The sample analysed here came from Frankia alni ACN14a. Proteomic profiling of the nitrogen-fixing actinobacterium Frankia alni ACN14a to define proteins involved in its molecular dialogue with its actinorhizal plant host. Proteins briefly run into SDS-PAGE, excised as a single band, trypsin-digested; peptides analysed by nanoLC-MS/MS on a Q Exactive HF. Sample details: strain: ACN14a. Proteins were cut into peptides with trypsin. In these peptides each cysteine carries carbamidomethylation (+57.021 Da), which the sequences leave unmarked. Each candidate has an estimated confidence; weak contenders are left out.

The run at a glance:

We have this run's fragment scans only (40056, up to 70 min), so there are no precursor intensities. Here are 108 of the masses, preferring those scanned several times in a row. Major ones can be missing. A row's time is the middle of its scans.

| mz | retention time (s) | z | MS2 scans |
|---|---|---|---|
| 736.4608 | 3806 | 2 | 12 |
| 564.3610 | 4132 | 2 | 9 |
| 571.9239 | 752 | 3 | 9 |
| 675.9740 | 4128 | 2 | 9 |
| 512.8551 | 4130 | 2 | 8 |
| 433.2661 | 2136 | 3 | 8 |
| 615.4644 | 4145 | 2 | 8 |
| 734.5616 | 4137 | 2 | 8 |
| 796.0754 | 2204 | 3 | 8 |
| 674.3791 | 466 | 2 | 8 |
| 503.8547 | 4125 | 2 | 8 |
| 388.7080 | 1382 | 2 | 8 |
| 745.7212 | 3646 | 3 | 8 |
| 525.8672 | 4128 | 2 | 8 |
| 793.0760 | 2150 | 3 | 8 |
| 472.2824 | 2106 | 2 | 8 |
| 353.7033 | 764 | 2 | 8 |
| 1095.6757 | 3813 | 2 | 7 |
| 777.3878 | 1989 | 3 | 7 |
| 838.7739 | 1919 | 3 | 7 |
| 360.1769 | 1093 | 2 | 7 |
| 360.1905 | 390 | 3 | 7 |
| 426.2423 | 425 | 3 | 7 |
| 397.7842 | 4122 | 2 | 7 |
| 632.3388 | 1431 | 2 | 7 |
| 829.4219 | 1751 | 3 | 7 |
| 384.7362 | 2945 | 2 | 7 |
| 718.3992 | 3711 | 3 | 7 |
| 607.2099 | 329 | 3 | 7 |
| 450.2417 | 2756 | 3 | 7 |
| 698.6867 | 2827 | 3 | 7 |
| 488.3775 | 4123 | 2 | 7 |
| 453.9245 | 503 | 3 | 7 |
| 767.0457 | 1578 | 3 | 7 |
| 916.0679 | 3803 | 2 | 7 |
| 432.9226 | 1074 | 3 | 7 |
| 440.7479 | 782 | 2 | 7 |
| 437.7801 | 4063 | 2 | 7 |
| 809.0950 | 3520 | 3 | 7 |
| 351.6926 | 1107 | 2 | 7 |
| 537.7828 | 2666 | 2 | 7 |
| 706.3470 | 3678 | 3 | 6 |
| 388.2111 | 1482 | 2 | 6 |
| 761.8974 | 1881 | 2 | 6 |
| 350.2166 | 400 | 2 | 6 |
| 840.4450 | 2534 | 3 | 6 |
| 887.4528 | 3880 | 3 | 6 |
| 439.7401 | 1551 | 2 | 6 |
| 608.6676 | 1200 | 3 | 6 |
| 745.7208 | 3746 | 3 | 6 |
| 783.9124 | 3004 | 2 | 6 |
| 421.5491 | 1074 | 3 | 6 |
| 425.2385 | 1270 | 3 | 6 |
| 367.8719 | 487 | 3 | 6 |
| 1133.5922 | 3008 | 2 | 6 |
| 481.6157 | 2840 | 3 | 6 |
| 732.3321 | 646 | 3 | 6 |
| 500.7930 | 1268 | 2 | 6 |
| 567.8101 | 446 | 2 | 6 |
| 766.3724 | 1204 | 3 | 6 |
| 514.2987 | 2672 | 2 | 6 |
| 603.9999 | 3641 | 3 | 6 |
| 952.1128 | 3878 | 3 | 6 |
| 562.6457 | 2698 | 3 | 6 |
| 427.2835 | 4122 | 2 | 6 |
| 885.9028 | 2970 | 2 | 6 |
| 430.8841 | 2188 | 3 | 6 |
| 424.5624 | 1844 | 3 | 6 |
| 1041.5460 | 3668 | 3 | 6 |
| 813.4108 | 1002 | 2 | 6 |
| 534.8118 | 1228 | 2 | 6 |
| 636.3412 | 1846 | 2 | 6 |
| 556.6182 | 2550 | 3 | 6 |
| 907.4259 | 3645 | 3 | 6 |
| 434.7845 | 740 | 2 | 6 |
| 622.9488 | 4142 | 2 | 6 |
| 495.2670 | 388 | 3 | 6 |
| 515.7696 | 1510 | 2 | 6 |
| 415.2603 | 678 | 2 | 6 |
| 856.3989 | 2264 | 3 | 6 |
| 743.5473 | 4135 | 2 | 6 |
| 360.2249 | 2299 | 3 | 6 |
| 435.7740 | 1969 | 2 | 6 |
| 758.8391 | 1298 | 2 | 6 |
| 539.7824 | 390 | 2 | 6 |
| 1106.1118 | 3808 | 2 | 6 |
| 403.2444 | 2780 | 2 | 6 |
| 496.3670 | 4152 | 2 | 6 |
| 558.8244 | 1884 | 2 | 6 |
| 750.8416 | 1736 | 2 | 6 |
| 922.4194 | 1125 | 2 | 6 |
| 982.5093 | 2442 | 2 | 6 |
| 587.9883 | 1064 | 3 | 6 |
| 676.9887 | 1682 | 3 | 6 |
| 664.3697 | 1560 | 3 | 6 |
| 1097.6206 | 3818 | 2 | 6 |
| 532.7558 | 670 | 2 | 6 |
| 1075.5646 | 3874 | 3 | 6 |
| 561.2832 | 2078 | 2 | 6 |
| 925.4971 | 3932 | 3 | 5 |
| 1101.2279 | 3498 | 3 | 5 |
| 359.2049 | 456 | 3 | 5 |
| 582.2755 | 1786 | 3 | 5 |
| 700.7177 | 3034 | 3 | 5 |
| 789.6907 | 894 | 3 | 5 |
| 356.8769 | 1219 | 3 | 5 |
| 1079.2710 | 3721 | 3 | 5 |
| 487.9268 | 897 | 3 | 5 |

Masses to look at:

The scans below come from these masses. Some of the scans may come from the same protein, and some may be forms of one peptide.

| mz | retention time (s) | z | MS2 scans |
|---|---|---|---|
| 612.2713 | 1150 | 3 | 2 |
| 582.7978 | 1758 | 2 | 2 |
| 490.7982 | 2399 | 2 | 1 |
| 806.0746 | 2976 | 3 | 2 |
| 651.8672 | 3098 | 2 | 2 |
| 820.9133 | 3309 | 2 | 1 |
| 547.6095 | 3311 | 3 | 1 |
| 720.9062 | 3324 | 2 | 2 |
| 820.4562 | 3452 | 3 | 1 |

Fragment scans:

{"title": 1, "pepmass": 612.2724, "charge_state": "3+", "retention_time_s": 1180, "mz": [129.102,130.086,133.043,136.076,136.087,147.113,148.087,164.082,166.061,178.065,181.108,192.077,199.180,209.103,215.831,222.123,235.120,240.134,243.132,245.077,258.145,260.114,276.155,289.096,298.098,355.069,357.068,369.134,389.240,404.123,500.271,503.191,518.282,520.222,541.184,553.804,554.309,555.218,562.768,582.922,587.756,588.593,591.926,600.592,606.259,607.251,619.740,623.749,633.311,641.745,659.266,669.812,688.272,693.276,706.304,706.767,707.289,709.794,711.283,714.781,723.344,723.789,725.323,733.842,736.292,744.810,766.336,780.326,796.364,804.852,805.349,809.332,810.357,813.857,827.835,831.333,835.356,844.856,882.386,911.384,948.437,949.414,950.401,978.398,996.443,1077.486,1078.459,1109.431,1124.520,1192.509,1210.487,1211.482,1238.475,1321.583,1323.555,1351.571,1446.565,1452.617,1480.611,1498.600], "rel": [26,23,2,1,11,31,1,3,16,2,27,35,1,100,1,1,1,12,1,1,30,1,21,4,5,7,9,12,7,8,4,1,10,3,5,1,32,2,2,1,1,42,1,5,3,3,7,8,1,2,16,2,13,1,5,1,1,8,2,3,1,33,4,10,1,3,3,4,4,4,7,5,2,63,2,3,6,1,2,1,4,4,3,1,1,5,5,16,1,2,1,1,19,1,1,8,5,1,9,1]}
Assignment: AHCQDVGRDYDEIEK, probability 0.99
Protein: Monooxygenase (FRAAL3435, Q0RK79)
Peak identities:
* 147.113 = y1+
* 276.155 = y2+
* 389.240 = y3+
* 518.282 = y4+
* 633.311 = y5+
* 796.364 = y6+
* 1124.520 = y9+
* 562.768 = y9++
* 669.812 = y11++
* 733.842 = y12++
* 813.857 = y13++
* 882.386 = y14++
* 588.593 = y14+++
* 209.103 = b2+
* 369.134 = b3+
* 711.283 = b6+
* 520.222 = b9++
* 659.266 = b11++
* 1446.565 = b12+
* 723.789 = b12++
* 780.326 = b13++
* 844.856 = b14++
* 129.102 = y1-H2O+
* 130.086 = y1-NH3+
* 258.145 = y2-H2O+
* 500.271 = y4-H2O+
* 1321.583 = y11-NH3+
* 725.323 = y12-NH3++
* 804.852 = y13-H2O++
* 805.349 = y13-NH3++
* 298.098 = b5-NH3++
* 693.276 = b6-H2O+
* 714.781 = b12-H2O++
* 181.108 = a2+
* 243.132 = internal EI
* 245.077 = internal DE
* 289.096 = internal CQ
* 404.123 = internal CQD
* 503.191 = internal CQDV
* 541.184 = internal HCQD
* 133.043 = imm. C(cam)
* 136.076 = imm. Y

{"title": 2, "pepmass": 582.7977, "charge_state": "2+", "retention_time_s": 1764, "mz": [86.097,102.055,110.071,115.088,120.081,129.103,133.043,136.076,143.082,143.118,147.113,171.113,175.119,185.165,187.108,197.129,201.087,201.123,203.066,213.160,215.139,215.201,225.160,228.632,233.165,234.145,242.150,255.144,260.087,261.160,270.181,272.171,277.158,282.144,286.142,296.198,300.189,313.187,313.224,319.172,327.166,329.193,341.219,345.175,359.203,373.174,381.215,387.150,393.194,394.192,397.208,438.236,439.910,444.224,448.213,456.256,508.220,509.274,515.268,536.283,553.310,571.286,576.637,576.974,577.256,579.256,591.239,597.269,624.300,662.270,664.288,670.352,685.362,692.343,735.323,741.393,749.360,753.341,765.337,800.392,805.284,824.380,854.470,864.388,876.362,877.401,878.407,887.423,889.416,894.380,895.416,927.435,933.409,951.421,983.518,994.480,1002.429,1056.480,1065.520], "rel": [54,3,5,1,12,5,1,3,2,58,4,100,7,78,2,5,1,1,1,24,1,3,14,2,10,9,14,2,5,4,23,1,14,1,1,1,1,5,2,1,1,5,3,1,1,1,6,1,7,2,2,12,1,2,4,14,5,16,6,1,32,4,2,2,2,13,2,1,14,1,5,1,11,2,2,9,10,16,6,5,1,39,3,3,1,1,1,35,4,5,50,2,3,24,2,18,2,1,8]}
Assignment: VAVAAEDAGFSK, probability 0.99
Protein: Monooxygenase (FRAAL3435, Q0RK79)
Peak identities:
* 147.113 = y1+
* 234.145 = y2+
* 381.215 = y3+
* 438.236 = y4+
* 509.274 = y5+
* 624.300 = y6+
* 753.341 = y7+
* 824.380 = y8+
* 895.416 = y9+
* 448.213 = y9++
* 994.480 = y10+
* 1065.520 = y11+
* 171.113 = b2+
* 270.181 = b3+
* 341.219 = b4+
* 129.103 = y1-H2O+
* 735.323 = y7-H2O+
* 877.401 = y9-H2O+
* 143.118 = a2+
* 313.224 = a4+
* 115.088 = internal AA-CO
* 143.082 = internal AA
* 201.087 = internal AE
* 242.150 = internal AVA
* 313.187 = internal AVAA
* 387.150 = internal AAED
* 102.055 = imm. E
* 120.081 = imm. F
* 878.407 = y9-H2O+ iso1
Looks chimeric with: IFYQHEDCVPPSPR (3+), giving y1+ 175.119, b2+ 261.160, y2+ 272.171, y3+ 359.203, y4+ 456.256, y5+ 553.310, y8+ 927.435, b7+ 933.409, y9+ 1056.480

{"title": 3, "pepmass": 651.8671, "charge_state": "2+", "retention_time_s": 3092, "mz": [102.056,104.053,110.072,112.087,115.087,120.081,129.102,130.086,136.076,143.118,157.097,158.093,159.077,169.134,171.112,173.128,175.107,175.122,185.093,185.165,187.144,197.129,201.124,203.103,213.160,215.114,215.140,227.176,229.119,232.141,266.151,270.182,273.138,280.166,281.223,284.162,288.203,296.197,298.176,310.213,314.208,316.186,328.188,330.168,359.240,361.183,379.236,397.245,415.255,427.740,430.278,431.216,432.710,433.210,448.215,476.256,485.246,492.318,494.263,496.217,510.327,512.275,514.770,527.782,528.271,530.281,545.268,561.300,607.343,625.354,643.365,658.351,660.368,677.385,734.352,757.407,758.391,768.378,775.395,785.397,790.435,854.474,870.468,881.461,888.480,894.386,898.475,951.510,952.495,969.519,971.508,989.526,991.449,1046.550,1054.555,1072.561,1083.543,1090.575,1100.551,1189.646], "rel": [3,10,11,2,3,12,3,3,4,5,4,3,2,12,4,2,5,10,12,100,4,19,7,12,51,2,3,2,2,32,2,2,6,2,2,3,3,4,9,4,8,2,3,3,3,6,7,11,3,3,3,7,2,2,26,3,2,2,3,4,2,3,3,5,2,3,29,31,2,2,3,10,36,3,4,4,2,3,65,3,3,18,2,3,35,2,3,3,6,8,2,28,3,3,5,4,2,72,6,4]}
Assignment: LVTTLDVLSEGR, probability 0.99
Protein: Monooxygenase (FRAAL3435, Q0RK79)
Peak identities:
* 232.141 = y2+
* 361.183 = y3+
* 448.215 = y4+
* 561.300 = y5+
* 660.368 = y6+
* 775.395 = y7+
* 888.480 = y8+
* 989.526 = y9+
* 1090.575 = y10+
* 1189.646 = y11+
* 213.160 = b2+
* 314.208 = b3+
* 415.255 = b4+
* 643.365 = b6+
* 158.093 = y1-NH3+
* 215.114 = y2-NH3+
* 870.468 = y8-H2O+
* 971.508 = y9-H2O+
* 1072.561 = y10-H2O+
* 296.197 = b3-H2O+
* 397.245 = b4-H2O+
* 510.327 = b5-H2O+
* 625.354 = b6-H2O+
* 185.165 = a2+
* 173.128 = internal VT-CO
* 175.107 = internal TT-CO
* 185.093 = internal TT-H2O
* 187.144 = internal TL-CO
* 197.129 = internal TL-H2O
* 201.124 = internal VT
* 203.103 = internal TT
* 215.140 = internal TL
* 229.119 = internal LD
* 298.176 = internal TTL-H2O
* 316.186 = internal TTL
* 328.188 = internal LDV
* 330.168 = internal TLD
* 431.216 = internal TTLD
* 102.056 = imm. E
* 112.087 = imm. R-NH3

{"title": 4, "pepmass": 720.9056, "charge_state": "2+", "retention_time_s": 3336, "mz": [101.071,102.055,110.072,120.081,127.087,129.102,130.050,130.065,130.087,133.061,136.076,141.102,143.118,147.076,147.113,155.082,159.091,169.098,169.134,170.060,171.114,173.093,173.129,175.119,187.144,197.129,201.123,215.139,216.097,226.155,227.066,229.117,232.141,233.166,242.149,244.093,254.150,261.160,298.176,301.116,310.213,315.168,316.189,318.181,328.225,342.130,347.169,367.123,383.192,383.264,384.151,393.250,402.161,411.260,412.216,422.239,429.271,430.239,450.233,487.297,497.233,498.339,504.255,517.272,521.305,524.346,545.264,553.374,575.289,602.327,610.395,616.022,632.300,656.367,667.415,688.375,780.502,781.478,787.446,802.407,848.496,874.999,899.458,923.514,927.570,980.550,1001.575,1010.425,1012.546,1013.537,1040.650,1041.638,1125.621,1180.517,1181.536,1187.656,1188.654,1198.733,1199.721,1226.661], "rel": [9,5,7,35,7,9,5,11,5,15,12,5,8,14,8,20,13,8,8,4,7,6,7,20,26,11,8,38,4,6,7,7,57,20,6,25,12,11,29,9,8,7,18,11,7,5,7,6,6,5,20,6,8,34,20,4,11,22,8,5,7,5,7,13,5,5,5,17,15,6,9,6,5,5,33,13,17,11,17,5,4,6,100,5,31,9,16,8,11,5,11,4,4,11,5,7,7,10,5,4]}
Assignment: GPVWTIVLAGGGGTR, probability 0.90
Protein: 2-C-methyl-D-erythritol 4-phosphate cytidylyltransferase (FRAAL6243, Q0RCF9)
Peak identities:
* 175.119 = y1+
* 504.255 = y6+
* 575.289 = y7+
* 688.375 = y8+
* 787.446 = y9+
* 1001.575 = y11+
* 1187.656 = y12+
* 155.082 = b2+
* 254.150 = b3+
* 848.496 = b8-H2O+
* 127.087 = a2+
* 226.155 = a3+
* 159.091 = imm. W
* 1188.654 = y12+ iso1

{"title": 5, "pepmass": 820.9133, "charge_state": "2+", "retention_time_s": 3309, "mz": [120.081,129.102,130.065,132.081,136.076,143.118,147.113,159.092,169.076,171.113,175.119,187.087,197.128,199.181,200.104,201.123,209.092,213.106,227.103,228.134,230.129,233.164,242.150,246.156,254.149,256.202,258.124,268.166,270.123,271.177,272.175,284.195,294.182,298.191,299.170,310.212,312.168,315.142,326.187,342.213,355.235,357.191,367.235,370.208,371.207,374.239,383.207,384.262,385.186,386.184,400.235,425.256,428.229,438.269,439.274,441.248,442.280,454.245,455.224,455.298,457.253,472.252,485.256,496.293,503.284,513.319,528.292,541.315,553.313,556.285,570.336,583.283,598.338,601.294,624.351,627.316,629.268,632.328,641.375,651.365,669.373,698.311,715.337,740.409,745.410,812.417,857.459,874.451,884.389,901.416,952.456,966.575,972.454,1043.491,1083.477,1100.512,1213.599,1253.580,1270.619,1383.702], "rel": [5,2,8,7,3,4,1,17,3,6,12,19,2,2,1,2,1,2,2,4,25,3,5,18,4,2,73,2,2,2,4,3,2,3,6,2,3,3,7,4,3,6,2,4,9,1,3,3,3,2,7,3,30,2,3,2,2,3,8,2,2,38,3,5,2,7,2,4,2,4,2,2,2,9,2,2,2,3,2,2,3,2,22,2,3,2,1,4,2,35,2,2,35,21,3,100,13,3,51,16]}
Assignment: AWLGIGAAWNEPEAR, probability 0.99
Protein: Monooxygenase (FRAAL3435, Q0RK79)
Peak identities:
* 175.119 = y1+
* 246.156 = y2+
* 472.252 = y4+
* 601.294 = y5+
* 715.337 = y6+
* 901.416 = y7+
* 972.454 = y8+
* 1043.491 = y9+
* 1100.512 = y10+
* 1213.599 = y11+
* 1270.619 = y12+
* 1383.702 = y13+
* 258.124 = b2+
* 371.207 = b3+
* 428.229 = b4+
* 541.315 = b5+
* 598.338 = b6+
* 669.373 = b7+
* 740.409 = b8+
* 357.191 = y3-H2O+
* 454.245 = y4-H2O+
* 455.224 = y4-NH3+
* 583.283 = y5-H2O+
* 698.311 = y6-NH3+
* 884.389 = y7-NH3+
* 1083.477 = y10-NH3+
* 1253.580 = y12-NH3+
* 651.365 = b7-H2O+
* 230.129 = a2+
* 400.235 = a4+
* 513.319 = a5+
* 570.336 = a6+
* 641.375 = a7+
* 143.118 = internal LG-CO
* 171.113 = internal LG
* 200.104 = internal GAA
* 228.134 = internal GIG
* 242.150 = internal IGA
* 284.195 = internal LGI
* 299.170 = internal GIGA
* 386.184 = internal GAAW
* 159.092 = imm. W
Looks chimeric with: EPLFQSHMWDGSAVELEENLK (3+), giving y1+ 147.113, b2+ 227.103, y3+ 374.239, y4+ 503.284, y5+ 632.328, y6+ 745.410, y7+ 874.451

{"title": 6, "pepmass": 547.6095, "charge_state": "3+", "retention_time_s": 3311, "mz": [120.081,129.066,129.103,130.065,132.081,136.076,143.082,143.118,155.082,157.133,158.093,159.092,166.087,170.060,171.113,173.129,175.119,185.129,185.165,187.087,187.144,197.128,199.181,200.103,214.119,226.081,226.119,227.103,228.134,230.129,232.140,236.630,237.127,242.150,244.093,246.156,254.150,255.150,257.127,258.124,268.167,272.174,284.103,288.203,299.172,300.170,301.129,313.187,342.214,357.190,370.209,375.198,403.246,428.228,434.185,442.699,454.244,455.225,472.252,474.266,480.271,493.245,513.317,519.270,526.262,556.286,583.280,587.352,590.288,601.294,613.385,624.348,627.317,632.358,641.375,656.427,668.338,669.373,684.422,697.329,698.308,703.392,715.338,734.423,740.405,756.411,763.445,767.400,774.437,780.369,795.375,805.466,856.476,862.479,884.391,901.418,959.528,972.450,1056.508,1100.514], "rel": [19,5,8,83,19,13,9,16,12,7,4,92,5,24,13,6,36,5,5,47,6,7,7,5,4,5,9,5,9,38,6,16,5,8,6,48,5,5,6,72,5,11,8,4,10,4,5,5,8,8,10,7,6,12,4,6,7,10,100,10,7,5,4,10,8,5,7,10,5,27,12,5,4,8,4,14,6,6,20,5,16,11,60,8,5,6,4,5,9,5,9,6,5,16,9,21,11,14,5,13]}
The same neutral mass as scan 5, at another charge and at about the same time. Recurring here: scan 5's y1+, y2+, y4+, y5+, y6+, y7+, y8+ and y10+.
Assignment: AWLGIGAAWNEPEAR, probability 0.99
Protein: Monooxygenase (FRAAL3435, Q0RK79)
Peak identities:
* 175.119 = y1+
* 246.156 = y2+
* 375.198 = y3+
* 472.252 = y4+
* 236.630 = y4++
* 601.294 = y5+
* 715.338 = y6+
* 901.418 = y7+
* 972.450 = y8+
* 1100.514 = y10+
* 258.124 = b2+
* 428.228 = b4+
* 669.373 = b7+
* 740.405 = b8+
* 158.093 = y1-NH3+
* 357.190 = y3-H2O+
* 454.244 = y4-H2O+
* 455.225 = y4-NH3+
* 583.280 = y5-H2O+
* 697.329 = y6-H2O+
* 698.308 = y6-NH3+
* 884.391 = y7-NH3+
* 442.699 = y7-NH3++
* 230.129 = a2+
* 641.375 = a7+
* 129.066 = internal GA
* 143.082 = internal AA
* 143.118 = internal LG-CO
* 171.113 = internal LG
* 200.103 = internal GAA
* 226.081 = internal NE-H2O
* 227.103 = internal EP
* 228.134 = internal GIG
* 242.150 = internal IGA
* 244.093 = internal NE
* 272.174 = internal WL-CO
* 299.172 = internal GIGA
* 300.170 = internal WL
* 301.129 = internal WN
* 313.187 = internal IGAA
* 159.092 = imm. W

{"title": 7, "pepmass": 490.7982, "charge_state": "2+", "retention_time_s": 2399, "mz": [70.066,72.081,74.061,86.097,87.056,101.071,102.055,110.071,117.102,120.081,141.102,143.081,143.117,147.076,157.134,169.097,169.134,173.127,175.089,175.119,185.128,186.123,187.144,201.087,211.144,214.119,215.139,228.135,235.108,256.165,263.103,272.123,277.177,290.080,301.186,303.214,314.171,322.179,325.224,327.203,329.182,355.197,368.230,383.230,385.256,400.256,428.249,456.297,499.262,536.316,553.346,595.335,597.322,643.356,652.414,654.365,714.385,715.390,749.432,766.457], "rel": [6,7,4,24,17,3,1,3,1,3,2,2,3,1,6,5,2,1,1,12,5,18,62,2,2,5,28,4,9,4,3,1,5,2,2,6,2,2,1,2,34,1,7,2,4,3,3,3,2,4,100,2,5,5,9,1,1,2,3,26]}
Assignment: TLNVPAPLR, probability 0.99
Protein: Monooxygenase (FRAAL3435, Q0RK79)
Peak identities:
* 175.119 = y1+
* 385.256 = y3+
* 456.297 = y4+
* 553.346 = y5+
* 277.177 = y5++
* 652.414 = y6+
* 766.457 = y7+
* 215.139 = b2+
* 329.182 = b3+
* 428.249 = b4+
* 368.230 = y3-NH3+
* 536.316 = y5-NH3+
* 749.432 = y7-NH3+
* 74.061 = a1+
* 187.144 = a2+
* 301.186 = a3+
* 400.256 = a4+
* 141.102 = internal PA-CO
* 169.097 = internal PA
* 186.123 = internal NV-CO
* 211.144 = internal PL
* 214.119 = internal NV
* 228.135 = internal LN
* 327.203 = internal LNV
* 70.066 = imm. P
* 72.081 = imm. V
* 86.097 = imm. L/I
* 87.056 = imm. N

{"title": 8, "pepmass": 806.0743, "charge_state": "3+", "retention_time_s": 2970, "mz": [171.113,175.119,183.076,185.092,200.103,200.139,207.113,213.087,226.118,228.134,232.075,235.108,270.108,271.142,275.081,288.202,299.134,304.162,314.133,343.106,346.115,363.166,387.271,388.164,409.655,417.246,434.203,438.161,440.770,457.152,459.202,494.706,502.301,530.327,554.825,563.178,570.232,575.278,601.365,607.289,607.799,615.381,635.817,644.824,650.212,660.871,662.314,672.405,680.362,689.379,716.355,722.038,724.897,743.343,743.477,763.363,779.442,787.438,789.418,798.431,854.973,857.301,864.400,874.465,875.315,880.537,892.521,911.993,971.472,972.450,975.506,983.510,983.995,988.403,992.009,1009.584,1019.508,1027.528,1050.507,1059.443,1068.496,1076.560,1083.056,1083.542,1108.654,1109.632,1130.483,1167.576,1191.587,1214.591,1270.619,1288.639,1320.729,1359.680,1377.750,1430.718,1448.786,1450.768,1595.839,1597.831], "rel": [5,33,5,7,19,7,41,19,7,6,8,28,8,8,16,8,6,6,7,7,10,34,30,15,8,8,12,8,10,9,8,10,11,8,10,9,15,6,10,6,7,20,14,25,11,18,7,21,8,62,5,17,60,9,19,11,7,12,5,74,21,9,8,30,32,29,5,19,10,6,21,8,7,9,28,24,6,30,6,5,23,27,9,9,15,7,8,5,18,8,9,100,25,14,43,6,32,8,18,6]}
Assignment: YAQACNLFAGPDVEHKLDVLR, probability 0.99
Protein: Monooxygenase (FRAAL3435, Q0RK79)
Peak identities:
* 175.119 = y1+
* 288.202 = y2+
* 387.271 = y3+
* 502.301 = y4+
* 615.381 = y5+
* 743.477 = y6+
* 880.537 = y7+
* 440.770 = y7++
* 1009.584 = y8+
* 1108.654 = y9+
* 554.825 = y9++
* 1320.729 = y11+
* 660.871 = y11++
* 1377.750 = y12+
* 689.379 = y12++
* 1448.786 = y13+
* 724.897 = y13++
* 798.431 = y14++
* 854.973 = y15++
* 911.993 = y16++
* 992.009 = y17++
* 1027.528 = y18++
* 235.108 = b2+
* 363.166 = b3+
* 434.203 = b4+
* 789.418 = y14-H2O++
* 207.113 = a2+
* 185.092 = internal PD-CO
* 200.103 = internal AQ
* 200.139 = internal NL-CO
* 213.087 = internal PD
* 226.118 = internal AGP
* 228.134 = internal NL
* 232.075 = internal AC
* 270.108 = internal GPD
* 271.142 = internal AQA
* 275.081 = internal CN
* 346.115 = internal ACN
* 388.164 = internal CNL
* 459.202 = internal ACNL

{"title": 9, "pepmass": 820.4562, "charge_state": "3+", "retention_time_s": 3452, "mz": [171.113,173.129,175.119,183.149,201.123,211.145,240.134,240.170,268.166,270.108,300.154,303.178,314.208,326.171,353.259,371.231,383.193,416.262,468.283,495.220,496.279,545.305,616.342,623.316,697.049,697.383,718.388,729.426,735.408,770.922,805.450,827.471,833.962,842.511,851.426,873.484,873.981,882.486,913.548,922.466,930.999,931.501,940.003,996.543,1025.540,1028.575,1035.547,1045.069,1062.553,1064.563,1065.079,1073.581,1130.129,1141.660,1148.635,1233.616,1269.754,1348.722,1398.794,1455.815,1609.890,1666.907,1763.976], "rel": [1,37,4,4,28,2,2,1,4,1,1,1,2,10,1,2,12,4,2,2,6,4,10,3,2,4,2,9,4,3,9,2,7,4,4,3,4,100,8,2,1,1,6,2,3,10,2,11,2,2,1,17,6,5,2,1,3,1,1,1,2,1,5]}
Assignment: TVIGPLDPGPGGEKIDALLAEIQR, probability 0.99
Protein: Monooxygenase (FRAAL3435, Q0RK79)
Peak identities:
* 175.119 = y1+
* 303.178 = y2+
* 416.262 = y3+
* 545.305 = y4+
* 616.342 = y5+
* 729.426 = y6+
* 842.511 = y7+
* 913.548 = y8+
* 1028.575 = y9+
* 1141.660 = y10+
* 1269.754 = y11+
* 1398.794 = y12+
* 1455.815 = y13+
* 1609.890 = y15+
* 805.450 = y15++
* 1666.907 = y16+
* 833.962 = y16++
* 1763.976 = y17+
* 882.486 = y17++
* 940.003 = y18++
* 996.543 = y19++
* 1045.069 = y20++
* 1073.581 = y21++
* 1130.129 = y22++
* 201.123 = b2+
* 314.208 = b3+
* 371.231 = b4+
* 468.283 = b5+
* 873.484 = y17-H2O++
* 873.981 = y17-NH3++
* 930.999 = y18-H2O++
* 173.129 = a2+
* 171.113 = internal IG
* 183.149 = internal PL-CO
* 211.145 = internal PL
* 268.166 = internal IGP
* 270.108 = internal DPG
* 300.154 = internal IDA
* 326.171 = internal PLD
* 383.193 = internal GPLD
* 495.220 = internal PGPGGE
* 931.501 = y18-H2O++ iso1

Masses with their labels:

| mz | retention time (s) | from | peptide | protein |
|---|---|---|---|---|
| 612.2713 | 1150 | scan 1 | AHCQDVGRDYDEIEK | Monooxygenase (Q0RK79) |
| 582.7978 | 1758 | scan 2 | VAVAAEDAGFSK | Monooxygenase (Q0RK79) |
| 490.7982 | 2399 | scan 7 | TLNVPAPLR | Monooxygenase (Q0RK79) |
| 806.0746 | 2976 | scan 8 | YAQACNLFAGPDVEHKLDVLR | Monooxygenase (Q0RK79) |
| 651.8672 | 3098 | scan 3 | LVTTLDVLSEGR | Monooxygenase (Q0RK79) |
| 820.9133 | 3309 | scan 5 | AWLGIGAAWNEPEAR | Monooxygenase (Q0RK79) |
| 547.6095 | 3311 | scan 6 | AWLGIGAAWNEPEAR | Monooxygenase (Q0RK79) |
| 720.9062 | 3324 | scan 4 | GPVWTIVLAGGGGTR | 2-C-methyl-D-erythritol 4-phosphate cytidylyltransferase (Q0RCF9) |
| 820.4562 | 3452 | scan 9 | TVIGPLDPGPGGEKIDALLAEIQR | Monooxygenase (Q0RK79) |

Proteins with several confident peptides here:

- Scans 1, 2, 3, 5, 6, 7, 8 and 9: 7 peptides of Monooxygenase (FRAAL3435, Q0RK79). These scans cover residues 26-37, 94-120, 164-172 and 195-254 of its 290 residues.